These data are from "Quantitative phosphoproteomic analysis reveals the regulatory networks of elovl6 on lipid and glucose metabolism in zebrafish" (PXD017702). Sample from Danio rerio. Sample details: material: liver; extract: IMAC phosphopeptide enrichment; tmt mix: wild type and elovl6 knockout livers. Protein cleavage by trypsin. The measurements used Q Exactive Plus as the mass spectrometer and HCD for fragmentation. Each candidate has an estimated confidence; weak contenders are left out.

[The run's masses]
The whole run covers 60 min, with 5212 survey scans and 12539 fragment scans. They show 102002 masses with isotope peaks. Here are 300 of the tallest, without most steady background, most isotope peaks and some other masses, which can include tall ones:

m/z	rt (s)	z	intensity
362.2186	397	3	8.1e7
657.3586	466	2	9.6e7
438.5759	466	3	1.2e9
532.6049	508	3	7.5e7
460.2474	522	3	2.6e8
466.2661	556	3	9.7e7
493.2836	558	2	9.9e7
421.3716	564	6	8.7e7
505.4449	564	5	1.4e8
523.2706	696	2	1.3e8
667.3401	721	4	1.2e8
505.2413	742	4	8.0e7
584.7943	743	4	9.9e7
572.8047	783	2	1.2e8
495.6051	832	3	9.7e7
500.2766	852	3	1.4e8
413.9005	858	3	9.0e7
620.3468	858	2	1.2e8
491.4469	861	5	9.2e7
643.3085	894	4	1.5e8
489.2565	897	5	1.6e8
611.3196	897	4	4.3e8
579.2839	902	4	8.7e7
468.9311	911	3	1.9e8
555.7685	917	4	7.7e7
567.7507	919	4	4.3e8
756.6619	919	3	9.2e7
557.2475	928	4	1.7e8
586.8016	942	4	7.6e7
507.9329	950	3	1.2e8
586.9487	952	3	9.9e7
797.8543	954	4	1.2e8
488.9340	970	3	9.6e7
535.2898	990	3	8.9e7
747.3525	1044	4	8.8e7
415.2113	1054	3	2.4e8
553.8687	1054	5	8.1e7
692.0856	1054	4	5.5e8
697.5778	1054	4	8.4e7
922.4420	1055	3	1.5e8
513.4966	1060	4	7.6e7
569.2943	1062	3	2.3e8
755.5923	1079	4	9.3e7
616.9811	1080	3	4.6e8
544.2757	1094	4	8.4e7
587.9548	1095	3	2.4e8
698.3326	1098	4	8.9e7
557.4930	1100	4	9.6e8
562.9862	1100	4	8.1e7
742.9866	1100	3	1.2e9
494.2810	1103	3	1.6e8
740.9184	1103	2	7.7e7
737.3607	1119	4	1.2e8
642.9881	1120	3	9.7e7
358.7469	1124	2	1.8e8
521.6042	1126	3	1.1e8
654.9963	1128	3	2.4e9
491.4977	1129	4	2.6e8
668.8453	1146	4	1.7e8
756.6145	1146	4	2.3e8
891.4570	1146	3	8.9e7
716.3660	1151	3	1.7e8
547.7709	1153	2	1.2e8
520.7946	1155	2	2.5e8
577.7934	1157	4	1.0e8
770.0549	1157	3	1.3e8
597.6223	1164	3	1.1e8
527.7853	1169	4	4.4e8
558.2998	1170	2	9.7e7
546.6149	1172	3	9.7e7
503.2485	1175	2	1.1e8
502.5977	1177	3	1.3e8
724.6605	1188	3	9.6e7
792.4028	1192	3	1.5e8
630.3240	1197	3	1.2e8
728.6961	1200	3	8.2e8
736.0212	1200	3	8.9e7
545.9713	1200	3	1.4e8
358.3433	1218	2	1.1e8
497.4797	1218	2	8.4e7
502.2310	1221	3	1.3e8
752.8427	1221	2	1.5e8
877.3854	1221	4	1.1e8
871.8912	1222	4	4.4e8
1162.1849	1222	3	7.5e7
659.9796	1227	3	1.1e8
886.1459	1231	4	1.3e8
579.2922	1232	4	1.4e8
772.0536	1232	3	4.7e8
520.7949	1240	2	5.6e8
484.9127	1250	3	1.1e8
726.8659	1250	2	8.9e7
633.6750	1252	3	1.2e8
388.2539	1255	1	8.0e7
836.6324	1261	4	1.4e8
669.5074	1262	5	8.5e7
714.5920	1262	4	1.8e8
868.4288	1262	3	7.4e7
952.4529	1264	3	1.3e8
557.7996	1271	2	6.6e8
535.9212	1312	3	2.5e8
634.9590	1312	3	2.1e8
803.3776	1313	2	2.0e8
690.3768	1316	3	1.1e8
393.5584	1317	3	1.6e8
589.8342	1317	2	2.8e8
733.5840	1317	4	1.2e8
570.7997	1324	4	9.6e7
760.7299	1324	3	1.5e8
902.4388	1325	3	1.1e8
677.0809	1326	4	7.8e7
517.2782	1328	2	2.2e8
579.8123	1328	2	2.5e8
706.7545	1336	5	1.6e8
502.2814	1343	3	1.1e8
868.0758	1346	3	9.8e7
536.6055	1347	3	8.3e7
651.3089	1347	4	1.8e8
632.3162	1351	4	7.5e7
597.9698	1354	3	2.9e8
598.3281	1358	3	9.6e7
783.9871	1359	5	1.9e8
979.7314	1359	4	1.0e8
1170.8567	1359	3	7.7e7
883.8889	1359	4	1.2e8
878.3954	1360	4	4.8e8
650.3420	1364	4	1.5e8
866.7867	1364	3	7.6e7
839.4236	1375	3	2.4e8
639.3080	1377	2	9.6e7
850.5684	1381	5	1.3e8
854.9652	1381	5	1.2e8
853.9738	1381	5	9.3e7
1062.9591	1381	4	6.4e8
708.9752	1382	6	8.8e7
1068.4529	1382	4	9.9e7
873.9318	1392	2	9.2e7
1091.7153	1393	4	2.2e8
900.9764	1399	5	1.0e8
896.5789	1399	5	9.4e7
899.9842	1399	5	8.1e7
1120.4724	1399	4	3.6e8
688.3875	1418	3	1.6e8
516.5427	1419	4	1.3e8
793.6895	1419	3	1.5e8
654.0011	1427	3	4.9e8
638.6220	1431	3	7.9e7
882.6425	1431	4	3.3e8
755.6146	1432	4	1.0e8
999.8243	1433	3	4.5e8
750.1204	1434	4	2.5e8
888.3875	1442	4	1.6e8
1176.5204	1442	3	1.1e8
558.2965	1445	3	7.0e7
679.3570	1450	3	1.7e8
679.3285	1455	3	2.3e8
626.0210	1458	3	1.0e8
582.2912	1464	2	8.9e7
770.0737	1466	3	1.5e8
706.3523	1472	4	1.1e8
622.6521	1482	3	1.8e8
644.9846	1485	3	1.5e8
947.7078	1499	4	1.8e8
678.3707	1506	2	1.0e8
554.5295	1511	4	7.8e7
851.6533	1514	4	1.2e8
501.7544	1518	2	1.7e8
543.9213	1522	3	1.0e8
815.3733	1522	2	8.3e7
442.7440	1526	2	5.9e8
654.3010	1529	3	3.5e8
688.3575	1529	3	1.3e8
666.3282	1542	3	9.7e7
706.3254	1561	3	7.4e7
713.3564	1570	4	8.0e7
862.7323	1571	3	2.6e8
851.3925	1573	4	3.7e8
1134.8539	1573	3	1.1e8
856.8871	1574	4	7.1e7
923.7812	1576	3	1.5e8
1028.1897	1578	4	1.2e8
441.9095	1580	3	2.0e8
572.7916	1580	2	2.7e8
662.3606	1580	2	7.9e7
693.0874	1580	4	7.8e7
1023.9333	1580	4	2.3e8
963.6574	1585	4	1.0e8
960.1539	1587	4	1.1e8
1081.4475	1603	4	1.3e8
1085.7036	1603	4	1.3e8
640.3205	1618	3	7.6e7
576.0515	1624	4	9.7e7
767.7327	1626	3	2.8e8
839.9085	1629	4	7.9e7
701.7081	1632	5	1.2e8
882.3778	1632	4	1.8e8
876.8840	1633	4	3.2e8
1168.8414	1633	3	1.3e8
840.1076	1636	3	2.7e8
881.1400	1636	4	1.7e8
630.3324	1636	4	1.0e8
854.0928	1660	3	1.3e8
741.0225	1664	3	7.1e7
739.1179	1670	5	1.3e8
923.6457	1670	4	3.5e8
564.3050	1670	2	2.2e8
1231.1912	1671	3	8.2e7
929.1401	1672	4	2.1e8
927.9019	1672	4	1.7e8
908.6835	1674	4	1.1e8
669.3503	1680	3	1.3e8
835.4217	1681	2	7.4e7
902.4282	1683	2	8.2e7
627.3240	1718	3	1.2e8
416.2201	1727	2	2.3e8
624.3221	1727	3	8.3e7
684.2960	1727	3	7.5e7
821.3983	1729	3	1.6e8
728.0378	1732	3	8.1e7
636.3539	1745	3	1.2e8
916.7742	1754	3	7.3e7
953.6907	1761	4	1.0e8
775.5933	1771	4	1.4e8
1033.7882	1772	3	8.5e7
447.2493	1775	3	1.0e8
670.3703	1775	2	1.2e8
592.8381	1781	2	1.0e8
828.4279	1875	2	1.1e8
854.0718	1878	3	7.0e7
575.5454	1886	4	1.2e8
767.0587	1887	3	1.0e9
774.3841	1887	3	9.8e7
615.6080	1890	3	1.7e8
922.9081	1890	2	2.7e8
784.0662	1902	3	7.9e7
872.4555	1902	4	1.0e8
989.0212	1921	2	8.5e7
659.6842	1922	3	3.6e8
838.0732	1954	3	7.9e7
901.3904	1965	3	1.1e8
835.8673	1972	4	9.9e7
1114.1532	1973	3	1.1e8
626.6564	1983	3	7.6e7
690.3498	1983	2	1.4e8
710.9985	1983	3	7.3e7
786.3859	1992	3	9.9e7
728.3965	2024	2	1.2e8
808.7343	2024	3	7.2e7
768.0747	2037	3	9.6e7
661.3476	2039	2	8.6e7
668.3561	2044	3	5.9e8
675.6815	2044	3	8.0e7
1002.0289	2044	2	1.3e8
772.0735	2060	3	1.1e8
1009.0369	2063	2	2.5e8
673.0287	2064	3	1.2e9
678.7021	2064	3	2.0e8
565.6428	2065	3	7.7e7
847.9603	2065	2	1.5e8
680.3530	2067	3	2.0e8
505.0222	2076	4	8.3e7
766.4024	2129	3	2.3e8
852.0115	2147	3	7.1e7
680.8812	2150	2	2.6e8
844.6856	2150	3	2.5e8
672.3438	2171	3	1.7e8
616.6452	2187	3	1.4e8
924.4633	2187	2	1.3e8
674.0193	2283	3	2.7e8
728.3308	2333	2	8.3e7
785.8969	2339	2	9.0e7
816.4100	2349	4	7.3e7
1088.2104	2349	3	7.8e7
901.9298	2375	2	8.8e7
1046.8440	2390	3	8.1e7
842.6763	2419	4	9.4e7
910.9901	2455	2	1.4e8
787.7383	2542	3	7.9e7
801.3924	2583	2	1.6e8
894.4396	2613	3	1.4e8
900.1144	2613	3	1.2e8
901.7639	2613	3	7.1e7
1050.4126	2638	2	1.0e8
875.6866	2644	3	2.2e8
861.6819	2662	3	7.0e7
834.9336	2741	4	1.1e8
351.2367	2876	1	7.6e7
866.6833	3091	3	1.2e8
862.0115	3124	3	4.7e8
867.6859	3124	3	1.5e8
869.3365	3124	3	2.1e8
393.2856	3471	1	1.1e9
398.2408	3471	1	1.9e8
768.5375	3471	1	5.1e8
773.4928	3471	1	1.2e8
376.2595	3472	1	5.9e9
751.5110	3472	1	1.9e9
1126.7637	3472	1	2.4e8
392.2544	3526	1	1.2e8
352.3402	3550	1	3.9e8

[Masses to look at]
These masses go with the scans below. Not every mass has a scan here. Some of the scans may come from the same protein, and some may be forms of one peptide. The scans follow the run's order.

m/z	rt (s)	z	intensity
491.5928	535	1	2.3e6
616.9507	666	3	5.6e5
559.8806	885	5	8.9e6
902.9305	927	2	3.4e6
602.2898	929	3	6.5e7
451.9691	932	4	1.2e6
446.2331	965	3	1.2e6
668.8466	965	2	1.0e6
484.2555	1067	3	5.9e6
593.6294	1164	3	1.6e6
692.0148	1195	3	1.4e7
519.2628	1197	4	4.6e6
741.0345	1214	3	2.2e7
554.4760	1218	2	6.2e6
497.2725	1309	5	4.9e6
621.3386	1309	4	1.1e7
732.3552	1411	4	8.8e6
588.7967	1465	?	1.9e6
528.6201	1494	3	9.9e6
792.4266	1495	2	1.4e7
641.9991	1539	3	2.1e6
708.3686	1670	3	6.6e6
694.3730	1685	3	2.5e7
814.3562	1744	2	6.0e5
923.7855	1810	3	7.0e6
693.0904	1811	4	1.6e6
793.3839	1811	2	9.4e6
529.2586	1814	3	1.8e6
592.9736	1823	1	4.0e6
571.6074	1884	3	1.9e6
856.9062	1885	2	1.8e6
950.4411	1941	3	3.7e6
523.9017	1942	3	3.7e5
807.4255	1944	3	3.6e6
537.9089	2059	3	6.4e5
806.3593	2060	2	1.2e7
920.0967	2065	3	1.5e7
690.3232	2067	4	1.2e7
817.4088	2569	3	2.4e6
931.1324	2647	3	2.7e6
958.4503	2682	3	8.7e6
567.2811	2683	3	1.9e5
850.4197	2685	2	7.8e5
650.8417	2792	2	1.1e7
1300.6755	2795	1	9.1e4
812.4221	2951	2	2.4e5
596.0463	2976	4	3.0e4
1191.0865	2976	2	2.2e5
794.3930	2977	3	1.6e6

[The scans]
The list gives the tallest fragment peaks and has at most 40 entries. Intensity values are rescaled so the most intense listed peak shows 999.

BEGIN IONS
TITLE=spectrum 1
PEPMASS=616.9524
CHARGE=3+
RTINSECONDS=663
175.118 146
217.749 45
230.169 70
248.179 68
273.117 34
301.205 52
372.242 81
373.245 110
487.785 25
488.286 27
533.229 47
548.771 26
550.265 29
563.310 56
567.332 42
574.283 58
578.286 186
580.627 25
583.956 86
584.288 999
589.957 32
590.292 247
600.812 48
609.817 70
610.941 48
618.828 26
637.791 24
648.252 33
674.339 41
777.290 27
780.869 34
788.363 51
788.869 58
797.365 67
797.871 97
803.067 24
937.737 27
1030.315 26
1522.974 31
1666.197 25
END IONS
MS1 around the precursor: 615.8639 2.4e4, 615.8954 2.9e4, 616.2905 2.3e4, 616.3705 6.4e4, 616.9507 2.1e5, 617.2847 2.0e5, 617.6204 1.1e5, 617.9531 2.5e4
Assigned peaks: {"175.118": "y1", "533.229": "y4", "648.252": "y5", "777.290": "y6", "273.117": "y2-NH3", "487.785": "b6-H3PO4^2", "609.817": "b8-H3PO4^2", "674.339": "b9-H3PO4^2", "788.869": "b11-H3PO4^2", "584.288": "prec-H3PO4^3", "610.941": "prec-H2O^3", "230.169": "cleaved tag", "488.286": "b6-H3PO4^2 13C"}
Best candidate: [TMT6plex]-SK[TMT6plex]GSSS[Phospho]EDENDR
Assignment confidence: 0.40
Could also be: [TMT6plex]-SK[TMT6plex]GSS[Phospho]SEDENDR (prob. 0.20); [TMT6plex]-SK[TMT6plex]GS[Phospho]SSEDENDR (prob. 0.20); [TMT6plex]-S[Phospho]K[TMT6plex]GSSSEDENDR (prob. 0.10)

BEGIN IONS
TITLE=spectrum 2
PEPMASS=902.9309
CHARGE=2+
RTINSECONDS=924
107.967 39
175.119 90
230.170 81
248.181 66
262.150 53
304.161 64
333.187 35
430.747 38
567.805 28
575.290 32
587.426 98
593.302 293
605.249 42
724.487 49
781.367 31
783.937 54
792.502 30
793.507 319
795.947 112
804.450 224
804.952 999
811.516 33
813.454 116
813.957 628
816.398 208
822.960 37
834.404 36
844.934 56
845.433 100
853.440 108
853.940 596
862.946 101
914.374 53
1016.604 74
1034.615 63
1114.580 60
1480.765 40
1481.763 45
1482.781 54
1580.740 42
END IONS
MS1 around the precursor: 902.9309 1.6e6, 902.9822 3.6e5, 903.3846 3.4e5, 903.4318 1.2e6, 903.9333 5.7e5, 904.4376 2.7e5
Assigned peaks: {"175.119": "y1", "262.150": "y2", "333.187": "y3", "593.302": "y5", "914.374": "y8", "587.426": "b1", "724.487": "b2", "575.290": "y5-H2O", "816.398": "y8-H3PO4", "793.507": "b3-H3PO4", "1114.580": "b6-H3PO4", "853.940": "prec-H3PO4^2", "230.170": "cleaved tag"}
Best candidate: [TMT6plex]-K[TMT6plex]HS[Phospho]PGS[Phospho]PYASR
Assignment confidence: 0.99

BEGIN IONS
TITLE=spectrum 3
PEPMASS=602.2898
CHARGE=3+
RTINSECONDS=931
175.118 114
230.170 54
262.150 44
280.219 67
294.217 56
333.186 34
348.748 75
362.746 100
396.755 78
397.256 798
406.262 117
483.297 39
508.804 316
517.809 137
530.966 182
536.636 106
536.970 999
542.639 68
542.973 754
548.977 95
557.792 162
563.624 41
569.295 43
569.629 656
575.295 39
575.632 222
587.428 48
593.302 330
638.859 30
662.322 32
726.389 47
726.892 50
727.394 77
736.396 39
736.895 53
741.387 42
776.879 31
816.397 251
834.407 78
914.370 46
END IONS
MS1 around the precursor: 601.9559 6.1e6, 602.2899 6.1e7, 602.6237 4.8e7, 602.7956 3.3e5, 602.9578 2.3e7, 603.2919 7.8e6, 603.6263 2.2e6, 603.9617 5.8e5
Same neutral mass as scan 2, at another charge and at about the same time. Shared peaks include scan 2's b1, y1, y2, y3, y5 and y8.
Assigned peaks: {"175.118": "y1", "262.150": "y2", "333.186": "y3", "593.302": "y5", "914.370": "y8", "587.428": "b1", "294.217": "b1^2", "362.746": "b2^2", "575.295": "y5-H2O", "662.322": "y6-H3PO4", "816.397": "y8-H3PO4", "397.256": "b3-H3PO4^2", "557.792": "b6-H3PO4^2", "569.629": "prec-H3PO4^3", "230.170": "cleaved tag"}
Best candidate: [TMT6plex]-K[TMT6plex]HS[Phospho]PGS[Phospho]PYASR
Assignment confidence: 0.99

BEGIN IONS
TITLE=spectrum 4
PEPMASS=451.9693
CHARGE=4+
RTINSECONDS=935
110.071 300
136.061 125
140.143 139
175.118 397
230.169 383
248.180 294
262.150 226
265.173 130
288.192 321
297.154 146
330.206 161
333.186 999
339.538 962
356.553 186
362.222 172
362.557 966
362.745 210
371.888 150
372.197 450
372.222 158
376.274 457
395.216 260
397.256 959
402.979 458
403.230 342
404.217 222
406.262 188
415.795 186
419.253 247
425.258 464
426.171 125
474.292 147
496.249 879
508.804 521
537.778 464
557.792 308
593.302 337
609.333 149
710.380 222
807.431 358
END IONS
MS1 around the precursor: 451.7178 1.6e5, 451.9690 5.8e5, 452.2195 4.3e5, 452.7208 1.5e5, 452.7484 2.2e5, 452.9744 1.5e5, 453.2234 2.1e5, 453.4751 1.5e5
The same neutral mass as scan 3, in a different charge state and at about the same time. Shared peaks include scan 3's b2^2, y1, y2, y3 and y5.
Assigned peaks: {"175.118": "y1", "262.150": "y2", "333.186": "y3", "496.249": "y4", "593.302": "y5", "297.154": "y5^2", "362.745": "b2^2", "397.256": "b3-H3PO4^2", "474.292": "b5-H3PO4^2", "557.792": "b6-H3PO4^2", "110.071": "H immonium", "230.169": "cleaved tag"}
Best candidate: [TMT6plex]-K[TMT6plex]HS[Phospho]PGS[Phospho]PYASR
Assignment confidence: 0.99

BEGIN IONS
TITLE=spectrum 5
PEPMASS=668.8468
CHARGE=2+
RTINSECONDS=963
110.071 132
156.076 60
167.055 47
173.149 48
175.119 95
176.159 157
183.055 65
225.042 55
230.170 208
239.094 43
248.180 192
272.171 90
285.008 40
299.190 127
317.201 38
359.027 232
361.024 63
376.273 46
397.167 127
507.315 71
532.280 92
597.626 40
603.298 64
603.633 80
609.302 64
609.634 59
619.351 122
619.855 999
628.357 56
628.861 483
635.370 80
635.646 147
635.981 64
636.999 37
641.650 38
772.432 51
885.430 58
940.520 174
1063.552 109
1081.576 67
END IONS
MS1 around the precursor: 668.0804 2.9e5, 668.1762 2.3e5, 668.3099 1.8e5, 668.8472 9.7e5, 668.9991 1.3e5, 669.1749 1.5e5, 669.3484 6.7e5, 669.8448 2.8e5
Assigned peaks: {"376.273": "y1", "507.315": "y2", "635.370": "y3", "772.432": "y4", "940.520": "y6", "397.167": "b1", "619.855": "prec-H3PO4^2", "110.071": "H immonium", "230.170": "cleaved tag"}
Best candidate: [TMT6plex]-S[Phospho]PAHQMK[TMT6plex]
Assignment confidence: 0.99

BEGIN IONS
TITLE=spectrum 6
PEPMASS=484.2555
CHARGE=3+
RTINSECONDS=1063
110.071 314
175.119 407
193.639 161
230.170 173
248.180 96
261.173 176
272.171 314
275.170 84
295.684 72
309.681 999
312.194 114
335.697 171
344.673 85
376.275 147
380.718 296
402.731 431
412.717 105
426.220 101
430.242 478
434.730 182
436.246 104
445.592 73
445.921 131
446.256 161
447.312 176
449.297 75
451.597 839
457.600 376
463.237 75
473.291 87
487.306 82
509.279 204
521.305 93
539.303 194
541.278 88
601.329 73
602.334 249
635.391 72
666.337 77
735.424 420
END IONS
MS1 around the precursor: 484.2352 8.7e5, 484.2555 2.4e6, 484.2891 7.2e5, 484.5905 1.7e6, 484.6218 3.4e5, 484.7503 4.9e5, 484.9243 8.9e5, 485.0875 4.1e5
Assigned peaks: {"175.119": "y1", "426.220": "y3", "539.303": "y4", "735.424": "y6", "193.639": "b1^2", "275.170": "b2^2", "402.731": "y7-H3PO4^2", "309.681": "b3-H3PO4^2", "521.305": "b7-H3PO4^2", "451.597": "prec-H3PO4^3", "110.071": "H immonium", "230.170": "cleaved tag"}
Best candidate: [TMT6plex]-RYS[Phospho]PVLNHR
Assignment confidence: 0.99

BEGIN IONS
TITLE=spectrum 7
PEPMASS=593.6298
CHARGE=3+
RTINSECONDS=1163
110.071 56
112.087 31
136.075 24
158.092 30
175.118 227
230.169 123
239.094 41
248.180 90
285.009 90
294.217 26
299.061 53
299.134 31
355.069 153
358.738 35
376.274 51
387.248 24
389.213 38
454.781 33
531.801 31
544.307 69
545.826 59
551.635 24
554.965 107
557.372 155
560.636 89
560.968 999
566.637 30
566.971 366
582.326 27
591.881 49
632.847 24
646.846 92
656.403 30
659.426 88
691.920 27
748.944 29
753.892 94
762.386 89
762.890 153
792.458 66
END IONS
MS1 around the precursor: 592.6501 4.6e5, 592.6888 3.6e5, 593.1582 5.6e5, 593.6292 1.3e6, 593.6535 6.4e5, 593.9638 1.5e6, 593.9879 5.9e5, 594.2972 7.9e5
Assigned peaks: {"175.118": "y1", "389.213": "y3", "294.217": "b1^2", "358.738": "b2^2", "387.248": "b3^2", "158.092": "y1-NH3", "531.801": "b6-H3PO4^2", "582.326": "b7-H3PO4^2", "646.846": "b8-H3PO4^2", "753.892": "b10-H3PO4^2", "560.968": "prec-H3PO4^3", "112.087": "R-NH3 immonium", "136.075": "Y immonium", "230.169": "cleaved tag"}
Best candidate: [TMT6plex]-K[TMT6plex]EGYGS[Phospho]TEVDR
Assignment confidence: 0.90
Could also be: [TMT6plex]-K[TMT6plex]EGYGST[Phospho]EVDR (prob. 0.05)

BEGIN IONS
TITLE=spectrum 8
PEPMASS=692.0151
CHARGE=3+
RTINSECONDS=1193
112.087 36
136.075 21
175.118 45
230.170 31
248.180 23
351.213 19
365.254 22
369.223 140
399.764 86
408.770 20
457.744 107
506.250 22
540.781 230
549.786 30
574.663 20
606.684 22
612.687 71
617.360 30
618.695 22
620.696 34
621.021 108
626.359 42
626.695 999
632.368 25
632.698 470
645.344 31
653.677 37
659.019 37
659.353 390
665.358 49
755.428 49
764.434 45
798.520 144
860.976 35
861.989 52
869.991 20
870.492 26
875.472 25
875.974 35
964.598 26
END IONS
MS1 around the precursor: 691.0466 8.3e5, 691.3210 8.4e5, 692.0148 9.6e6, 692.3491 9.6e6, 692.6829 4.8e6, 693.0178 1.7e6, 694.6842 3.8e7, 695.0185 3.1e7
Assigned peaks: {"175.118": "y1", "369.223": "y3", "457.744": "y7^2", "365.254": "b3^2", "351.213": "y3-H2O", "540.781": "y9-H3PO4^2", "798.520": "b4-H3PO4", "399.764": "b4-H3PO4^2", "659.353": "prec-H3PO4^3", "112.087": "R-NH3 immonium", "136.075": "Y immonium", "230.170": "cleaved tag"}
Best candidate: [TMT6plex]-K[TMT6plex]AAS[Phospho]PS[Phospho]PYREPPR
Assignment confidence: 0.90

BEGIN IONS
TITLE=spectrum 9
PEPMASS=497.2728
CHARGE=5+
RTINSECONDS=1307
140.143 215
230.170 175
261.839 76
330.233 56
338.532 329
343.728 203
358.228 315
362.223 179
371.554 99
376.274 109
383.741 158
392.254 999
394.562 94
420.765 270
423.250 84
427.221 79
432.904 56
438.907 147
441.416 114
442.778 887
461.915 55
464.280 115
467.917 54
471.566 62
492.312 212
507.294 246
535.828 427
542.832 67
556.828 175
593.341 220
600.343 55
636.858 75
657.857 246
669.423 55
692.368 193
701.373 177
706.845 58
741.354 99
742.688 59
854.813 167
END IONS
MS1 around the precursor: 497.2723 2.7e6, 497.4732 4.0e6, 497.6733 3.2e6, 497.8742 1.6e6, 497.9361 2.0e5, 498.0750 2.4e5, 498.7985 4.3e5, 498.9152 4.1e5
Assigned peaks: {"376.274": "y1", "343.728": "y4^2", "392.254": "y5^2", "261.839": "y5^3", "442.778": "y6^2", "492.312": "y7^2", "535.828": "y8^2", "593.341": "y9^2", "636.858": "y10^2", "358.228": "b1", "423.250": "b5^2", "706.845": "b10^2", "471.566": "b10^3", "669.423": "y4-NH3", "383.741": "y5-NH3^2", "507.294": "b7-H3PO4^2", "556.828": "b8-H3PO4^2", "600.343": "b9-H3PO4^2", "657.857": "b10-H3PO4^2", "701.373": "b11-H3PO4^2", "741.354": "b11-H2O^2", "330.233": "a1", "230.170": "cleaved tag"}
Best candidate: [TMT6plex]-QPPHRVS[Phospho]VSDSVTPPGRK[TMT6plex]
Assignment confidence: 0.99

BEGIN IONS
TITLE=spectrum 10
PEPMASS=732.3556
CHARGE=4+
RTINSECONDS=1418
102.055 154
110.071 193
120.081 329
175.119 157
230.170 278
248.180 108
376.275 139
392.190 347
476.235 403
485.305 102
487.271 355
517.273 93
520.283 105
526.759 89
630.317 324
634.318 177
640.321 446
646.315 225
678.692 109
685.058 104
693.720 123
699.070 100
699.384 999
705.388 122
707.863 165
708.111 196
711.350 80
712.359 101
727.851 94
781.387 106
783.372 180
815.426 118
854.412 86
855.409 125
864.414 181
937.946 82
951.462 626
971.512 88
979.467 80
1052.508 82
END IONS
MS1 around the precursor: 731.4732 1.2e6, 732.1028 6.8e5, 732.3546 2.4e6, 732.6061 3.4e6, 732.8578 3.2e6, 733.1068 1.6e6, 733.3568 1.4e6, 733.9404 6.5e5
Assigned peaks: {"175.119": "y1", "517.273": "y4", "646.315": "y5", "783.372": "y6", "392.190": "y6^2", "854.412": "y7", "951.462": "y8", "476.235": "y8^2", "1052.508": "y9", "526.759": "y9^2", "781.387": "y19^3", "520.283": "b5^2", "864.414": "b12^2", "937.946": "b13^2", "487.271": "b3-H3PO4", "815.426": "b12-H3PO4^2", "855.409": "b12-H2O^2", "979.467": "b14-H2O^2", "707.863": "prec-H3PO4^4", "727.851": "prec-H2O^4", "102.055": "E immonium", "110.071": "H immonium", "120.081": "F immonium", "230.170": "cleaved tag", "708.111": "prec-H3PO4^4 13C"}
Best candidate: [TMT6plex]-STS[Phospho]PK[TMT6plex]ADNTTEGFTPAHEENVR
Assignment confidence: 0.45
Could also be: [TMT6plex]-S[Phospho]TSPK[TMT6plex]ADNTTEGFTPAHEENVR (prob. 0.30); [TMT6plex]-ST[Phospho]SPK[TMT6plex]ADNTTEGFTPAHEENVR (prob. 0.10)

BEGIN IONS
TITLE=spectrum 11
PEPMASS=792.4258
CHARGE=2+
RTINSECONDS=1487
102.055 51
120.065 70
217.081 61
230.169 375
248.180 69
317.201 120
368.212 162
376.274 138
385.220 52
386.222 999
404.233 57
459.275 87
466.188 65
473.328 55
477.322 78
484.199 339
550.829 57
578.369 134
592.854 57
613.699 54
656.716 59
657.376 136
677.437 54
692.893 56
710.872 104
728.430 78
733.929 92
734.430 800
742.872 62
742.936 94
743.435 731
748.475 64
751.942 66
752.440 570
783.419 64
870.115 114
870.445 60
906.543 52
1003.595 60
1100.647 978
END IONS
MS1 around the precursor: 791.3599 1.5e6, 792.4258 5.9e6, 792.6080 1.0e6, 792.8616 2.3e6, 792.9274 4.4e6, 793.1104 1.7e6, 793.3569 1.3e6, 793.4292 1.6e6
Assigned peaks: {"376.274": "y1", "477.322": "y2", "578.369": "y3", "677.437": "y4", "748.475": "y5", "906.543": "y7", "1003.595": "y8", "1100.647": "y9", "550.829": "y9^2", "317.201": "b1", "484.199": "b2", "386.222": "b2-H3PO4", "466.188": "b2-H2O", "743.435": "prec-H3PO4^2", "783.419": "prec-H2O^2", "230.169": "cleaved tag"}
Best candidate: [TMT6plex]-SS[Phospho]PPSAAVTTK[TMT6plex]
Assignment confidence: 0.98

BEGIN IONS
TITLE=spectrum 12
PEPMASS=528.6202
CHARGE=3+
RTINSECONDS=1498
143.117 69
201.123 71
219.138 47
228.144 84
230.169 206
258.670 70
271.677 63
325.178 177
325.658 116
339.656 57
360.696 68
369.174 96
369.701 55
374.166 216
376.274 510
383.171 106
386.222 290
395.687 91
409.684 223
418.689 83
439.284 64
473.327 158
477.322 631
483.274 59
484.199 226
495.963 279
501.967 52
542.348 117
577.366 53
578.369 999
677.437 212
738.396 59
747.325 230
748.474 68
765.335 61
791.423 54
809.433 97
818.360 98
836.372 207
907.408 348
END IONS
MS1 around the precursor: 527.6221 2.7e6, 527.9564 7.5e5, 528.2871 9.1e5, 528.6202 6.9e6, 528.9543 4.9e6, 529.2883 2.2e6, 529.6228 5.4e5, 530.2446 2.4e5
The same neutral mass as scan 11, at another charge and at about the same time. Shared peaks include that scan's b2, y1, y2, y3, y4 and y5.
Assigned peaks: {"376.274": "y1", "477.322": "y2", "578.369": "y3", "677.437": "y4", "748.474": "y5", "484.199": "b2", "765.335": "b5", "836.372": "b6", "907.408": "b7", "386.222": "b2-H3PO4", "483.274": "b3-H3PO4", "747.325": "b5-H2O", "738.396": "b6-H3PO4", "818.360": "b6-H2O", "809.433": "b7-H3PO4", "495.963": "prec-H3PO4^3", "201.123": "int(VT)", "230.169": "cleaved tag"}
Best candidate: [TMT6plex]-SS[Phospho]PPSAAVTTK[TMT6plex]
Assignment confidence: 0.75
Could also be: [TMT6plex]-S[Phospho]SPPSAAVTTK[TMT6plex] (prob. 0.25)

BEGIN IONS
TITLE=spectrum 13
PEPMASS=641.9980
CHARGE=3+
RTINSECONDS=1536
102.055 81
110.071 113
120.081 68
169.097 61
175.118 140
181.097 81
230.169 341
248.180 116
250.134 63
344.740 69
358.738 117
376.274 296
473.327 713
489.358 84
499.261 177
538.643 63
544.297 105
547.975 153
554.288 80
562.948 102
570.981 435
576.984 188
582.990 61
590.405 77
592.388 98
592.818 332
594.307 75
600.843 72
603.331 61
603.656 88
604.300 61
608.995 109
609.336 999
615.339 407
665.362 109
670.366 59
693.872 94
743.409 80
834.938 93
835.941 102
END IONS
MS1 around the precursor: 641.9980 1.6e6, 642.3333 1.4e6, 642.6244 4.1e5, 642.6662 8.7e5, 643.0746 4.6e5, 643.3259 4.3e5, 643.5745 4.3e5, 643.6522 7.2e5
Assigned peaks: {"358.738": "b2^2", "544.297": "b5^2", "600.843": "b6^2", "665.362": "b7^2", "693.872": "b8^2", "743.409": "b9^2", "609.336": "prec-H3PO4^3", "102.055": "E immonium", "230.169": "cleaved tag"}
Best candidate: [TMT6plex]-EK[TMT6plex]PC[Carbamidomethyl]NLEGVRS[Phospho]P
Assignment confidence: 0.98

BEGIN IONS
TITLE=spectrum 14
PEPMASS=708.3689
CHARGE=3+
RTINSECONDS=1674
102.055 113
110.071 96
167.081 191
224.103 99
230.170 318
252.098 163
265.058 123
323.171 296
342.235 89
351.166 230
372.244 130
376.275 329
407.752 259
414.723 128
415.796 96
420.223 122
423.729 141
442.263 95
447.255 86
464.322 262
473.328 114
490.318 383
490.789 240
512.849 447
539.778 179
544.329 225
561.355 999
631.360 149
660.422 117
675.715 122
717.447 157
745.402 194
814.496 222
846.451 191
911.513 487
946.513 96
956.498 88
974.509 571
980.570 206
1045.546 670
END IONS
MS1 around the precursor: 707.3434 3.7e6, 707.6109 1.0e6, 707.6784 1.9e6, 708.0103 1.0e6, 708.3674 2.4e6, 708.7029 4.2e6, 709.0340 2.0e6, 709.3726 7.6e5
Assigned peaks: {"376.275": "y1", "490.318": "y2", "561.355": "y3", "660.422": "y4", "717.447": "y5", "814.496": "y6", "407.752": "y6^2", "539.778": "y8^2", "544.329": "b3", "631.360": "b4", "745.402": "b5", "846.451": "b6", "974.509": "b7", "1045.546": "b8", "442.263": "y7-H3PO4^2", "980.570": "y8-H3PO4", "490.789": "y8-H3PO4^2", "956.498": "b7-H2O", "946.513": "a7", "675.715": "prec-H3PO4^3", "265.058": "int(PS[Phospho])", "230.170": "cleaved tag"}
Best candidate: [TMT6plex]-NSLSNTQAPS[Phospho]PGVANK[TMT6plex]
Assignment confidence: 0.99

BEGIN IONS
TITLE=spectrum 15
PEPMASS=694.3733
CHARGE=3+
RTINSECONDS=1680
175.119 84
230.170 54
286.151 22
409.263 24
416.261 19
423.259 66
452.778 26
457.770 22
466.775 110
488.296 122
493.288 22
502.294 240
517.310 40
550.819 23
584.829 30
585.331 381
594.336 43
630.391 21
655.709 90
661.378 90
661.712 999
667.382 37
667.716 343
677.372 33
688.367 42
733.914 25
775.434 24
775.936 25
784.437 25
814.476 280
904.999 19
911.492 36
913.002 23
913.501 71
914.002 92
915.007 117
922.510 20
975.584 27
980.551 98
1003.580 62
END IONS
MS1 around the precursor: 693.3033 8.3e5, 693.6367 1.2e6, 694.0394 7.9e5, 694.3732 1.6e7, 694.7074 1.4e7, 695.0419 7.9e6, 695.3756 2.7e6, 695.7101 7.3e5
Assigned peaks: {"175.119": "y1", "416.261": "y3", "517.310": "y4", "630.391": "y5", "814.476": "y7", "423.259": "b3^2", "466.775": "b4^2", "1003.580": "b5", "502.294": "b5^2", "550.819": "b6^2", "286.151": "y2-NH3", "980.551": "y9-H3PO4", "457.770": "b4-H2O^2", "493.288": "b5-H2O^2", "585.331": "b7-H3PO4^2", "677.372": "b9-H3PO4^2", "733.914": "b10-H3PO4^2", "784.437": "b11-H3PO4^2", "975.584": "a5", "661.712": "prec-H3PO4^3", "688.367": "prec-H2O^3", "230.170": "cleaved tag"}
Best candidate: [TMT6plex]-EK[TMT6plex]ESAPS[Phospho]PSITLQR
Assignment confidence: 0.99

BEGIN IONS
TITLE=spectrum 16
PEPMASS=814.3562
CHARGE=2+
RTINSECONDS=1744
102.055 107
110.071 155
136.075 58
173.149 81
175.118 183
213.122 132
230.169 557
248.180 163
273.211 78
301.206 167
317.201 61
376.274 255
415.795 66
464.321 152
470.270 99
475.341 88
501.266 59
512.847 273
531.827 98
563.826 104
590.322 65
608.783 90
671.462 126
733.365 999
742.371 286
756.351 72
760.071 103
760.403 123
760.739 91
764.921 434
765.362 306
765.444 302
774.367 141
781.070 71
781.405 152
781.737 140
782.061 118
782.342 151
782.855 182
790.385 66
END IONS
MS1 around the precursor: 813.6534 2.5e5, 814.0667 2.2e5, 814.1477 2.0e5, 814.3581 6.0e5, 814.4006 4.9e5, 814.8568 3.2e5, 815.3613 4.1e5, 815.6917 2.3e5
Assigned peaks: {"175.118": "y1", "590.322": "y6", "301.206": "b1", "501.266": "b3-H3PO4", "273.211": "a1", "765.362": "prec-H3PO4^2", "102.055": "E immonium", "136.075": "Y immonium", "230.169": "cleaved tag"}
Best candidate: [TMT6plex]-AMS[Phospho]M[Oxidation]YETGSGLR
Assignment confidence: 0.80
Could also be: [TMT6plex]-AMSM[Oxidation]Y[Phospho]ETGSGLR (prob. 0.05)

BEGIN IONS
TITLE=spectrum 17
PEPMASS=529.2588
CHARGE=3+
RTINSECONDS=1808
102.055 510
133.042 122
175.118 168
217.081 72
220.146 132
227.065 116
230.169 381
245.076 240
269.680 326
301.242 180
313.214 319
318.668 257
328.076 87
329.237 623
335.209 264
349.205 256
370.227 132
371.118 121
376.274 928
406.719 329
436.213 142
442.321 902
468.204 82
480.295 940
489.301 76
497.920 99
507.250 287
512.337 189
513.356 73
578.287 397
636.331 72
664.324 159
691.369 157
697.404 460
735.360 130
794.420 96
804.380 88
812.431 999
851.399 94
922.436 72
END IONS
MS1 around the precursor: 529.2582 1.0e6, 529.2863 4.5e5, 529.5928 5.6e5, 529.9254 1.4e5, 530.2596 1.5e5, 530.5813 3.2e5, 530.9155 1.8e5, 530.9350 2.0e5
Assigned peaks: {"175.118": "y1", "436.213": "y4", "507.250": "y5", "578.287": "y6", "691.369": "y7", "851.399": "y8", "922.436": "y9", "468.204": "b2", "664.324": "b4", "735.360": "b5", "370.227": "b2-H3PO4", "636.331": "a4", "133.042": "C(cam) immonium", "230.169": "cleaved tag"}
Best candidate: [TMT6plex]-AS[Phospho]PVAC[Carbamidomethyl]LAASSSR
Assignment confidence: 0.99

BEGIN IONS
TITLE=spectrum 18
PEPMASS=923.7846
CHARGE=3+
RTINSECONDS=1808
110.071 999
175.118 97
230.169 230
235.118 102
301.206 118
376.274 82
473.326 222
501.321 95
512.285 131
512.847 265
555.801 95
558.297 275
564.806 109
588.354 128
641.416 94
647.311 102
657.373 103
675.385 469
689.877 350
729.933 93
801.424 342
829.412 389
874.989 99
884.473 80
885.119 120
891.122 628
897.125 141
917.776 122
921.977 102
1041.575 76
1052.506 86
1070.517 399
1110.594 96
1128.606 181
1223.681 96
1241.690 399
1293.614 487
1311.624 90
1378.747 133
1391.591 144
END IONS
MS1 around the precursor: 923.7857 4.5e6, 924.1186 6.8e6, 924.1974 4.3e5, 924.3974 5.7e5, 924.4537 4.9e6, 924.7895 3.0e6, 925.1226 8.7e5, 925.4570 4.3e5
Assigned peaks: {"175.118": "y1", "558.297": "y6", "829.412": "y9", "1070.517": "y12", "1391.591": "y15", "301.206": "b1", "501.321": "b3", "588.354": "b4", "675.385": "b5", "1041.575": "b9", "1128.606": "b10", "1241.690": "b11", "1378.747": "b12", "689.877": "b12^2", "1052.506": "y12-H2O", "1293.614": "y15-H3PO4", "647.311": "y15-H3PO4^2", "657.373": "b5-H2O", "1110.594": "b10-H2O", "1223.681": "b11-H2O", "801.424": "b15-H3PO4^2", "921.977": "b18-H3PO4^2", "473.326": "a3", "891.122": "prec-H3PO4^3", "917.776": "prec-H2O^3", "235.118": "int(HP)", "110.071": "H immonium", "230.169": "cleaved tag"}
Best candidate: [TMT6plex]-ASLSSPPTASLHPGS[Phospho]PGSPSSPGTGAR
Assignment confidence: 0.90

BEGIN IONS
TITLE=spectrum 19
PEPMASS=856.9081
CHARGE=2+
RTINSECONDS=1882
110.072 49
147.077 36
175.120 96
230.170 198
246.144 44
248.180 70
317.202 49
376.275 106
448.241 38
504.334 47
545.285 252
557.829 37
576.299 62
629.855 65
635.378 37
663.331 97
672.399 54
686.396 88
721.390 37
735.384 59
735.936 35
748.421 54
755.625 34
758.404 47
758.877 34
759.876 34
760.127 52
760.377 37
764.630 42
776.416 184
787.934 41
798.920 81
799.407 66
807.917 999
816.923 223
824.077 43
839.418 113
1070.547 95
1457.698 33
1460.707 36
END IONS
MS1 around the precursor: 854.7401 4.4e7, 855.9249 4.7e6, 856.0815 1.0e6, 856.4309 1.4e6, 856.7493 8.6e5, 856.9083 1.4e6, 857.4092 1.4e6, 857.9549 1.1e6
Assigned peaks: {"175.120": "y1", "545.285": "y4", "317.202": "b1", "448.241": "b2", "576.299": "b3", "663.331": "b4", "776.416": "b5", "839.418": "y7-H3PO4", "758.404": "b5-H2O", "1070.547": "b8-H3PO4", "748.421": "a5", "807.917": "prec-H3PO4^2", "230.170": "cleaved tag"}
Best candidate: [TMT6plex]-SMQSLPQS[Phospho]PC[Carbamidomethyl]IR
Assignment confidence: 0.99

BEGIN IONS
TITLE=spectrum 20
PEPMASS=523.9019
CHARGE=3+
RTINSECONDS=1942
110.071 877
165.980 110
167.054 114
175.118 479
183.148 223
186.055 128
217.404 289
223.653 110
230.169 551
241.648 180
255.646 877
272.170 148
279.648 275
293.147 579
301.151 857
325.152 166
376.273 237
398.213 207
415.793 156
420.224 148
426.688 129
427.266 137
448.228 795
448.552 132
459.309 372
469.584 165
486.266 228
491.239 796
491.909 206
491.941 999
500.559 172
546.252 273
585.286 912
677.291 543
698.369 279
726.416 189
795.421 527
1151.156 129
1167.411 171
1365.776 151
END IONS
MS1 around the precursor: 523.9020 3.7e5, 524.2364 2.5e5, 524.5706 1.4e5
Assigned peaks: {"175.118": "y1", "448.228": "y3", "585.286": "y4", "293.147": "y4^2", "698.369": "y5", "795.421": "y6", "398.213": "y6^2", "546.252": "b3-H3PO4", "677.291": "b4-H3PO4", "491.239": "prec-H3PO4^3", "110.071": "H immonium", "230.169": "cleaved tag"}
Best candidate: [TMT6plex]-SC[Carbamidomethyl]S[Phospho]MPLHWSR
Assignment confidence: 0.55
Could also be: [TMT6plex]-S[Phospho]C[Carbamidomethyl]SMPLHWSR (prob. 0.45)

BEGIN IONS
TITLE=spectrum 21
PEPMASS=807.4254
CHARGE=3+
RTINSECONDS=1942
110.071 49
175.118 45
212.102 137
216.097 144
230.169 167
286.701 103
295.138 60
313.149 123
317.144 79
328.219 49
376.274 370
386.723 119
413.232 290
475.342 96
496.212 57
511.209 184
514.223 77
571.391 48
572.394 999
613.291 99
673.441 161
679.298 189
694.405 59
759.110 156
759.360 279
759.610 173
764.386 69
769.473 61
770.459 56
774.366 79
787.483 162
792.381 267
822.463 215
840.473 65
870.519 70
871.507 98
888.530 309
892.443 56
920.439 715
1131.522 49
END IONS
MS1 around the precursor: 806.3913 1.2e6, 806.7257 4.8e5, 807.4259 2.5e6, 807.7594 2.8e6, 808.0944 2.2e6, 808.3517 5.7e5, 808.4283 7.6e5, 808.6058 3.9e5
Assigned peaks: {"376.274": "y1", "475.342": "y2", "572.394": "y3", "286.701": "y3^2", "673.441": "y4", "787.483": "y5", "888.530": "y6", "511.209": "b2", "679.298": "b4", "792.381": "b5", "920.439": "b6", "328.219": "y4-H2O^2", "769.473": "y5-H2O", "770.459": "y5-NH3", "870.519": "y6-H2O", "871.507": "y6-NH3", "413.232": "b2-H3PO4", "694.405": "b5-H3PO4", "774.366": "b5-H2O", "822.463": "b6-H3PO4", "764.386": "a5", "892.443": "a6", "212.102": "int(PN)", "216.097": "int(NT)", "295.138": "int(PNT-H2O)", "313.149": "int(PNT)", "317.144": "int(TNT)", "514.223": "int(PNTSN)", "613.291": "int(PNTSNV)", "230.169": "cleaved tag"}
Best candidate: [TMT6plex]-NS[Phospho]PALQPNTSNVTNTPVK[TMT6plex]
Assignment confidence: 0.99

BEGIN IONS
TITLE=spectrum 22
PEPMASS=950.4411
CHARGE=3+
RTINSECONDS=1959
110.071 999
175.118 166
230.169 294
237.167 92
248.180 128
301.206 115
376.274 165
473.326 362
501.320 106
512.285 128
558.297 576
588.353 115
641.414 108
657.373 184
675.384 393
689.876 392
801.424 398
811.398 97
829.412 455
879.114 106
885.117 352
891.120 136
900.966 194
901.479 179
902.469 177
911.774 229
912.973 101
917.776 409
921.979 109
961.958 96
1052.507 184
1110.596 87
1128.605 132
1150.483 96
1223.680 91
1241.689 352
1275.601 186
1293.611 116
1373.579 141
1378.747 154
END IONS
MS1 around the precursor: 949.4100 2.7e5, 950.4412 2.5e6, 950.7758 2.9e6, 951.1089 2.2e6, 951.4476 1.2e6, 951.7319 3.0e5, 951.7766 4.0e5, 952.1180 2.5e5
Relative to scan 18, the neutral mass is about 79.97 Da heavier. Recurring here: scan 18's b5, b10, b11, b12, b12^2, y1, y6 and y9. Moved by the same mass: scan 18's y12 to 1150.483.
Assigned peaks: {"175.118": "y1", "558.297": "y6", "829.412": "y9", "1150.483": "y12", "301.206": "b1", "501.320": "b3", "588.353": "b4", "675.384": "b5", "1128.605": "b10", "1241.689": "b11", "1378.747": "b12", "689.876": "b12^2", "811.398": "y9-H2O", "1052.507": "y12-H3PO4", "1373.579": "y15-H3PO4", "657.373": "b5-H2O", "1110.596": "b10-H2O", "1223.680": "b11-H2O", "801.424": "b15-H3PO4^2", "961.958": "b18-H3PO4^2", "473.326": "a3", "917.776": "prec-H3PO4^3", "110.071": "H immonium", "230.169": "cleaved tag"}
Best candidate: [TMT6plex]-ASLSSPPTASLHPGS[Phospho]PGS[Phospho]PSSPGTGAR
Assignment confidence: 0.85

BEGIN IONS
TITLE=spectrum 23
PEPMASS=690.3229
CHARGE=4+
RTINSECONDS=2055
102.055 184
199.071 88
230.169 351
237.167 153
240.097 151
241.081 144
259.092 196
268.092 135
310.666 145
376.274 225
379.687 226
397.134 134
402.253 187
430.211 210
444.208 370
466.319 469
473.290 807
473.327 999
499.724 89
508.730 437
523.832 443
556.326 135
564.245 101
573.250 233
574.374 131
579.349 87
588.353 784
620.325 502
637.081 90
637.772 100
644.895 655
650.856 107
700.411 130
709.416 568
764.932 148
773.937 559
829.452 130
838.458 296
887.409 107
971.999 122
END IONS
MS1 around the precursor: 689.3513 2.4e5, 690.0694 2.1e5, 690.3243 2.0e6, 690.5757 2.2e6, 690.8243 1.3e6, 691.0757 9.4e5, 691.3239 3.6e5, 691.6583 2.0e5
Assigned peaks: {"376.274": "y1", "473.327": "y2", "237.167": "y2^2", "574.374": "y3", "466.319": "y4^2", "523.832": "y5^2", "588.353": "y6^2", "644.895": "y7^2", "709.416": "y8^2", "773.937": "y9^2", "838.458": "y10^2", "402.253": "b2", "473.290": "b3", "620.325": "b4", "579.349": "y6-H2O^2", "700.411": "y8-H2O^2", "764.932": "y9-H2O^2", "829.452": "y10-H2O^2", "556.326": "b4-CH4SO", "241.081": "int(EE-H2O)", "259.092": "int(EE)", "102.055": "E immonium", "230.169": "cleaved tag"}
Best candidate: [TMT6plex]-TAAM[Oxidation]S[Phospho]S[Phospho]EEEELEDK[TMT6plex]TPK[TMT6plex]
Assignment confidence: 0.99

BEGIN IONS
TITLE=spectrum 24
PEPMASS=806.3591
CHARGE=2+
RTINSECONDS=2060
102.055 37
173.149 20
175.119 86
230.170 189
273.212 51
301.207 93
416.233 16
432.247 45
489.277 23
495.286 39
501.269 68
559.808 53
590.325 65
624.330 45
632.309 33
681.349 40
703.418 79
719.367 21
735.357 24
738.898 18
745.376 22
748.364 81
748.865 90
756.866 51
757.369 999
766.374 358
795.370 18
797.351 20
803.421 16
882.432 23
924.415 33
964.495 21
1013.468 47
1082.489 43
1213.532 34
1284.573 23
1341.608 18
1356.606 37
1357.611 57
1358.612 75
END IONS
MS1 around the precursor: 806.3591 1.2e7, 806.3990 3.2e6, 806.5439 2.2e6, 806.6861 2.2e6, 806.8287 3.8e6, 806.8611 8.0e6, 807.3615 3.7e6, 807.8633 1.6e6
Assigned peaks: {"175.119": "y1", "489.277": "y5", "590.325": "y6", "719.367": "y7", "882.432": "y8", "1013.468": "y9", "301.207": "b1", "432.247": "b2", "1213.532": "y11-H3PO4", "501.269": "b3-H3PO4", "632.309": "b4-H3PO4", "795.370": "b5-H3PO4", "924.415": "b6-H3PO4", "1082.489": "b8-H3PO4", "273.212": "a1", "757.369": "prec-H3PO4^2", "797.351": "prec-H2O^2", "102.055": "E immonium", "230.170": "cleaved tag"}
Best candidate: [TMT6plex]-AMS[Phospho]MYETGSGLR
Assignment confidence: 0.99

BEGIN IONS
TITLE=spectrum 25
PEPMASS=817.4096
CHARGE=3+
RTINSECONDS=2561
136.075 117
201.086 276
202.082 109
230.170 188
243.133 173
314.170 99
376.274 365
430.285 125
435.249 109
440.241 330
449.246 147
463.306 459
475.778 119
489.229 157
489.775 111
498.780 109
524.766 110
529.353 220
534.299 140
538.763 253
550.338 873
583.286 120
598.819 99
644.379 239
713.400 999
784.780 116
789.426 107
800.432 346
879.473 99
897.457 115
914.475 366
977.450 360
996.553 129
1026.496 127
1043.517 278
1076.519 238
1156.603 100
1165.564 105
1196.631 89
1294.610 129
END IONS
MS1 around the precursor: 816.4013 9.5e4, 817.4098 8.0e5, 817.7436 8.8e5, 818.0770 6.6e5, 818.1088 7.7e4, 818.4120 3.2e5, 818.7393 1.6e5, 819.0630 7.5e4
Assigned peaks: {"376.274": "y1", "463.306": "y2", "550.338": "y3", "713.400": "y4", "800.432": "y5", "914.475": "y6", "1043.517": "y7", "1156.603": "y8", "430.285": "b2", "529.353": "b3", "644.379": "b4", "1165.564": "b9", "1294.610": "b10", "1026.496": "y7-NH3", "977.450": "b7-H2O", "996.553": "b8-H3PO4", "1076.519": "b8-H2O", "1196.631": "b10-H3PO4", "201.086": "int(AE)", "202.082": "int(NS)", "243.133": "int(EL)", "314.170": "int(VVD)", "136.075": "Y immonium", "230.170": "cleaved tag"}
Best candidate: [TMT6plex]-TVVDS[Phospho]PSVAELENSYSSK[TMT6plex]
Assignment confidence: 0.99

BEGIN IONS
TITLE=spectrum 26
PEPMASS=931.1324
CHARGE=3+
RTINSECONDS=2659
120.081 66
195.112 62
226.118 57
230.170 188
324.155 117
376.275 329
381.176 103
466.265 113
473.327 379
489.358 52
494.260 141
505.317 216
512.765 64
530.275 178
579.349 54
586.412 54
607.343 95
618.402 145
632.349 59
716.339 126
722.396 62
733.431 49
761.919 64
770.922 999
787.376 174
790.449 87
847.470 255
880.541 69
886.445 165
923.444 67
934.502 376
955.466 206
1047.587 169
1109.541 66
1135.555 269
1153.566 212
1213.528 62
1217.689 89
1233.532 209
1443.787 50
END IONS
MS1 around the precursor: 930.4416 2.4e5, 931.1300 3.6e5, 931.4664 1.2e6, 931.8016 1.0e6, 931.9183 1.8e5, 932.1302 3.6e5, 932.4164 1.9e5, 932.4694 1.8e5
Assigned peaks: {"376.275": "y1", "505.317": "y2", "618.402": "y3", "733.431": "y4", "790.449": "y5", "847.470": "y6", "934.502": "y7", "1047.587": "y8", "1217.689": "y10", "1443.787": "y12", "722.396": "y12^2", "770.922": "y13^2", "530.275": "b3", "716.339": "b5", "787.376": "b6", "886.445": "b7", "761.919": "y13-H2O^2", "955.466": "b8-H3PO4", "1153.566": "b10-H3PO4", "1233.532": "b10-H2O", "195.112": "int(PP)", "324.155": "int(PPE)", "381.176": "int(PPEG)", "494.260": "int(PPEGL)", "607.343": "int(PPEGLL)", "230.170": "cleaved tag"}
Best candidate: [TMT6plex]-GQDGEAVS[Phospho]PTPPEGLLSGGDIEK[TMT6plex]
Assignment confidence: 0.98

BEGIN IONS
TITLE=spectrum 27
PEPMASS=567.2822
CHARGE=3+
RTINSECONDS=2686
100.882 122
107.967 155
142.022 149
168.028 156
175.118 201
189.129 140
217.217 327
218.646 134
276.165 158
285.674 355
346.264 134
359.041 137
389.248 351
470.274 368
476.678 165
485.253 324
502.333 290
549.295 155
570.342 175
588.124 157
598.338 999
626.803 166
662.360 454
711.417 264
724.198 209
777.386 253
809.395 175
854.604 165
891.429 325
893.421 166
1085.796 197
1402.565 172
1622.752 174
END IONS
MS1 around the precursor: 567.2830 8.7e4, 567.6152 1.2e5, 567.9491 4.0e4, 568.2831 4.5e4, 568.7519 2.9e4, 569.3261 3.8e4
Assigned peaks: {"175.118": "y1", "276.165": "y2", "389.248": "y3", "502.333": "y4", "662.360": "y5", "777.386": "y6", "891.429": "y7", "809.395": "b5", "485.253": "b3-H3PO4", "598.338": "b4-H3PO4", "711.417": "b5-H3PO4"}
Best candidate: [TMT6plex]-ADS[Phospho]LLNDC[Carbamidomethyl]ILTR
Assignment confidence: 0.99

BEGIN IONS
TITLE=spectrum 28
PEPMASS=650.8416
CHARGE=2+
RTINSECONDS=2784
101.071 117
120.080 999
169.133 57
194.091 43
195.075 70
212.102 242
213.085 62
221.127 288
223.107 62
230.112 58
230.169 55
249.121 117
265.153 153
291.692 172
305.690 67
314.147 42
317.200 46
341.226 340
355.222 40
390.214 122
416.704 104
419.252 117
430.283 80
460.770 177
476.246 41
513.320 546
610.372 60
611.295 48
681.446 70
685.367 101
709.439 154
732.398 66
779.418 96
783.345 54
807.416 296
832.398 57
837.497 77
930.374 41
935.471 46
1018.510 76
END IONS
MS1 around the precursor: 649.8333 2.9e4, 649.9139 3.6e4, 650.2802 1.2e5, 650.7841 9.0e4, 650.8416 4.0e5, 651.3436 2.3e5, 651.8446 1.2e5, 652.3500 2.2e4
Assigned peaks: {"265.153": "y2", "317.200": "b1", "430.283": "b2", "611.295": "b3", "807.416": "b5", "935.471": "b6", "476.246": "y4-H2O", "513.320": "b3-H3PO4", "610.372": "b4-H3PO4", "709.439": "b5-H3PO4", "837.497": "b6-H3PO4", "1018.510": "b7-H2O", "779.418": "a5", "212.102": "int(QT-H2O)", "221.127": "int(TF-CO)", "230.112": "int(QT)", "249.121": "int(TF)", "101.071": "Q immonium", "120.080": "F immonium", "230.169": "cleaved tag"}
Best candidate: [TMT6plex]-SIT[Phospho]PVQTFV
Assignment confidence: 0.99

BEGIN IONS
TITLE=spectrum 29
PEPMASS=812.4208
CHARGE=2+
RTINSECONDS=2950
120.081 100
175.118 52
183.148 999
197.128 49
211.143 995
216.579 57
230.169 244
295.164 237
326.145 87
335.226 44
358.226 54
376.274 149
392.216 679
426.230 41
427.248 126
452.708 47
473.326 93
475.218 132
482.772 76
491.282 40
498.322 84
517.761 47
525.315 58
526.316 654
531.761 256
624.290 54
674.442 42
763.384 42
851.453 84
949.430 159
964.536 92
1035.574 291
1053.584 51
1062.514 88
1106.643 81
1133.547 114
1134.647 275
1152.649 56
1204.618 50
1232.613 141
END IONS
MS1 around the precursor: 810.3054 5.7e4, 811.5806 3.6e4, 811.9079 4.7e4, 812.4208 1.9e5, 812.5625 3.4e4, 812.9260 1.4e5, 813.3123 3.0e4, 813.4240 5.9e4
Assigned peaks: {"295.164": "y2", "392.216": "y3", "491.282": "y4", "358.226": "b2", "624.290": "b4", "949.430": "b7", "1062.514": "b8", "1133.547": "b9", "1232.613": "b10", "427.248": "b3-H3PO4", "526.316": "b4-H3PO4", "851.453": "b7-H3PO4", "964.536": "b8-H3PO4", "1035.574": "b9-H3PO4", "1134.647": "b10-H3PO4", "1204.618": "a10", "183.148": "int(PL-CO)", "197.128": "int(VP)", "211.143": "int(PL)", "326.145": "int(PNN)", "230.169": "cleaved tag"}
Best candidate: [TMT6plex]-AGS[Phospho]VPNNIAVPLY
Assignment confidence: 0.99

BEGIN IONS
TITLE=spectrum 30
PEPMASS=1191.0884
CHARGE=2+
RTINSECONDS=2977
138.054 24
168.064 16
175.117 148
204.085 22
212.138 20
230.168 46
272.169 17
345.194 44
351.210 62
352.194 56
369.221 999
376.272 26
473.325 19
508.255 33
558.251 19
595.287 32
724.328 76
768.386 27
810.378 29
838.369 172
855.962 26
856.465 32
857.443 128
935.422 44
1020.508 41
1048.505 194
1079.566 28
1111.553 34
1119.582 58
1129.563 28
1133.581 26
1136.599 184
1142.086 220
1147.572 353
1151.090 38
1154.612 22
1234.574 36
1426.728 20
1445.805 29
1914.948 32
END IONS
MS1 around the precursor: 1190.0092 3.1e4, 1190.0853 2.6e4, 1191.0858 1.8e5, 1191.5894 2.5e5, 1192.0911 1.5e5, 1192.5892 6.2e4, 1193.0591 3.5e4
Assigned peaks: {"175.117": "y1", "272.169": "y2", "369.221": "y3", "857.443": "y7", "1234.574": "y10", "345.194": "b1", "508.255": "b2", "595.287": "b3", "724.328": "b4", "838.369": "b5", "935.422": "b6", "1048.505": "b7", "1147.572": "b8", "351.210": "y3-H2O", "352.194": "y3-NH3", "1136.599": "y10-H3PO4", "1445.805": "y13-H3PO4", "1129.563": "b8-H2O", "1426.728": "b11-H3PO4", "1914.948": "b15-H3PO4", "810.378": "a5", "1020.508": "a7", "1119.582": "a8", "1142.086": "prec-H3PO4^2", "230.168": "cleaved tag"}
Best candidate: [TMT6plex]-DYSENPLVPLS[Phospho]PIYDPPR
Assignment confidence: 0.99

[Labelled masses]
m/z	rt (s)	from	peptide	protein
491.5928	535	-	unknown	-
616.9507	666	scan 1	[TMT6plex]-SK[TMT6plex]GSSS[Phospho]EDENDR (site uncertain)	si:ch73-95l15.5
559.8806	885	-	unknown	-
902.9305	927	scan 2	[TMT6plex]-K[TMT6plex]HS[Phospho]PGS[Phospho]PYASR	cdk12
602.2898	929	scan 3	[TMT6plex]-K[TMT6plex]HS[Phospho]PGS[Phospho]PYASR	cdk12
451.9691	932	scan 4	[TMT6plex]-K[TMT6plex]HS[Phospho]PGS[Phospho]PYASR	cdk12
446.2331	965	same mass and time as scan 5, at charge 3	[TMT6plex]-S[Phospho]PAHQMK[TMT6plex]	cdk12
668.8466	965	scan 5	[TMT6plex]-S[Phospho]PAHQMK[TMT6plex]	cdk12
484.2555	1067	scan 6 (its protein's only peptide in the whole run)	[TMT6plex]-RYS[Phospho]PVLNHR	Uncharacterized protein (A0AC58IFG1) (rests on one peptide)
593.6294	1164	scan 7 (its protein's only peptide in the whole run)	[TMT6plex]-K[TMT6plex]EGYGS[Phospho]TEVDR (site uncertain)	exoc6b (rests on one peptide)
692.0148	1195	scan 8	[TMT6plex]-K[TMT6plex]AAS[Phospho]PS[Phospho]PYREPPR	cdk12
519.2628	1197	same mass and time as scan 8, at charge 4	[TMT6plex]-K[TMT6plex]AAS[Phospho]PS[Phospho]PYREPPR	cdk12
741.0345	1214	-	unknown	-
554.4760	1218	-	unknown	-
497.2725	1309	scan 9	[TMT6plex]-QPPHRVS[Phospho]VSDSVTPPGRK[TMT6plex]	arhgef1
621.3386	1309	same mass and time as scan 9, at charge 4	[TMT6plex]-QPPHRVS[Phospho]VSDSVTPPGRK[TMT6plex]	arhgef1
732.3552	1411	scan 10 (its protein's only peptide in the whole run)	[TMT6plex]-STS[Phospho]PK[TMT6plex]ADNTTEGFTPAHEENVR (site uncertain)	mcrip2 (rests on one peptide)
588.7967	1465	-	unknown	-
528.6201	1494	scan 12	[TMT6plex]-SS[Phospho]PPSAAVTTK[TMT6plex] (site uncertain)	smek1
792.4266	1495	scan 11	[TMT6plex]-SS[Phospho]PPSAAVTTK[TMT6plex]	smek1
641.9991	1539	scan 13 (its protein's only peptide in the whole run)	[TMT6plex]-EK[TMT6plex]PC[Carbamidomethyl]NLEGVRS[Phospho]P	Uncharacterized protein (A0AC58J0Z6) (rests on one peptide)
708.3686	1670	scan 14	[TMT6plex]-NSLSNTQAPS[Phospho]PGVANK[TMT6plex]	aff4
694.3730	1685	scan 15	[TMT6plex]-EK[TMT6plex]ESAPS[Phospho]PSITLQR	aff4
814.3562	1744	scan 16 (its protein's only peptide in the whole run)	[TMT6plex]-AMS[Phospho]M[Oxidation]YETGSGLR (site uncertain)	git2b (rests on one peptide)
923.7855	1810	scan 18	[TMT6plex]-ASLSSPPTASLHPGS[Phospho]PGSPSSPGTGAR	smek1
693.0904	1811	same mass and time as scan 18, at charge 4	[TMT6plex]-ASLSSPPTASLHPGS[Phospho]PGSPSSPGTGAR	smek1
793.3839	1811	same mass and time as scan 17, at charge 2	[TMT6plex]-AS[Phospho]PVAC[Carbamidomethyl]LAASSSR	cdk12
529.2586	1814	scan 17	[TMT6plex]-AS[Phospho]PVAC[Carbamidomethyl]LAASSSR	cdk12
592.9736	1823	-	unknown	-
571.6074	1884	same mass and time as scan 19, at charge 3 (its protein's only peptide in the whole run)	[TMT6plex]-SMQSLPQS[Phospho]PC[Carbamidomethyl]IR	il16 (rests on one peptide)
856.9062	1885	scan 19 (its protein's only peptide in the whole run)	[TMT6plex]-SMQSLPQS[Phospho]PC[Carbamidomethyl]IR	il16 (rests on one peptide)
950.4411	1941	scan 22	[TMT6plex]-ASLSSPPTASLHPGS[Phospho]PGS[Phospho]PSSPGTGAR	smek1
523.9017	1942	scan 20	[TMT6plex]-SC[Carbamidomethyl]S[Phospho]MPLHWSR (site uncertain)	si:ch73-95l15.5
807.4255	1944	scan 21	[TMT6plex]-NS[Phospho]PALQPNTSNVTNTPVK[TMT6plex]	cdk12
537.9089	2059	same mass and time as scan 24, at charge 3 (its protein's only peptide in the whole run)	[TMT6plex]-AMS[Phospho]MYETGSGLR	git2b (rests on one peptide)
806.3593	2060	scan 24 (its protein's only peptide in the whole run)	[TMT6plex]-AMS[Phospho]MYETGSGLR	git2b (rests on one peptide)
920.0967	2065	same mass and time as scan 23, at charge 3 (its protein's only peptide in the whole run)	[TMT6plex]-TAAM[Oxidation]S[Phospho]S[Phospho]EEEELEDK[TMT6plex]TPK[TMT6plex]	aplf (rests on one peptide)
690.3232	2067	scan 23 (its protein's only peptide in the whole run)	[TMT6plex]-TAAM[Oxidation]S[Phospho]S[Phospho]EEEELEDK[TMT6plex]TPK[TMT6plex]	aplf (rests on one peptide)
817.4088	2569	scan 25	[TMT6plex]-TVVDS[Phospho]PSVAELENSYSSK[TMT6plex]	cdk12
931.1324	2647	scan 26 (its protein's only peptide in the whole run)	[TMT6plex]-GQDGEAVS[Phospho]PTPPEGLLSGGDIEK[TMT6plex]	abr (rests on one peptide)
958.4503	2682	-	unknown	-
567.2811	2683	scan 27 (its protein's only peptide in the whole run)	[TMT6plex]-ADS[Phospho]LLNDC[Carbamidomethyl]ILTR	Protein phosphatase 1 regulatory subunit (A0A8M1RMT9) (rests on one peptide)
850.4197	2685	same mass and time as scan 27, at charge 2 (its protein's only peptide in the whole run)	[TMT6plex]-ADS[Phospho]LLNDC[Carbamidomethyl]ILTR	Protein phosphatase 1 regulatory subunit (A0A8M1RMT9) (rests on one peptide)
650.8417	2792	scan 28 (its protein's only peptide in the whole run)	[TMT6plex]-SIT[Phospho]PVQTFV	mtmr2 (rests on one peptide)
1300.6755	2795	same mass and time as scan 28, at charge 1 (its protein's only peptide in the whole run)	[TMT6plex]-SIT[Phospho]PVQTFV	mtmr2 (rests on one peptide)
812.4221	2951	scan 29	[TMT6plex]-AGS[Phospho]VPNNIAVPLY	arhgef1
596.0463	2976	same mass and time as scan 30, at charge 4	[TMT6plex]-DYSENPLVPLS[Phospho]PIYDPPR	aff4
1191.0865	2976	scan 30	[TMT6plex]-DYSENPLVPLS[Phospho]PIYDPPR	aff4
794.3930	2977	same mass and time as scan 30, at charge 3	[TMT6plex]-DYSENPLVPLS[Phospho]PIYDPPR	aff4

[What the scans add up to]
- Scans 1 and 20: 2 peptides of Early endosome antigen 1 (si:ch73-95l15.5, E7F6F8). These scans cover residues 164-175 and 260-269 of its 781 residues.
- Scans 2, 3, 4, 5, 8, 17, 21 and 25: 6 peptides of Cyclin-dependent kinase 12 (cdk12, F1R6Y1). These scans cover residues 180-192, 276-293, 295-307, 336-346, 434-451 and 558-564 of its 1293 residues.
- Scans 9 and 29: 2 peptides of Rho guanine nucleotide exchange factor 1 isoform X1 (arhgef1, A0A8M9P7X5). These scans cover residues 310-327 and 884-896 of its 1082 residues.
- Scans 11, 12, 18 and 22: 2 peptides of Serine/threonine-protein phosphatase 4 regulatory subunit 3 (smek1, Q5SP90). These scans cover residues 742-779 of its 818 residues.
- Scans 14, 15 and 30: 3 peptides of AF4/FMR2 family member 4 isoform X1 (aff4, A0AC58IBK7). These scans cover residues 637-654, 744-757 and 957-972 of its 1085 residues.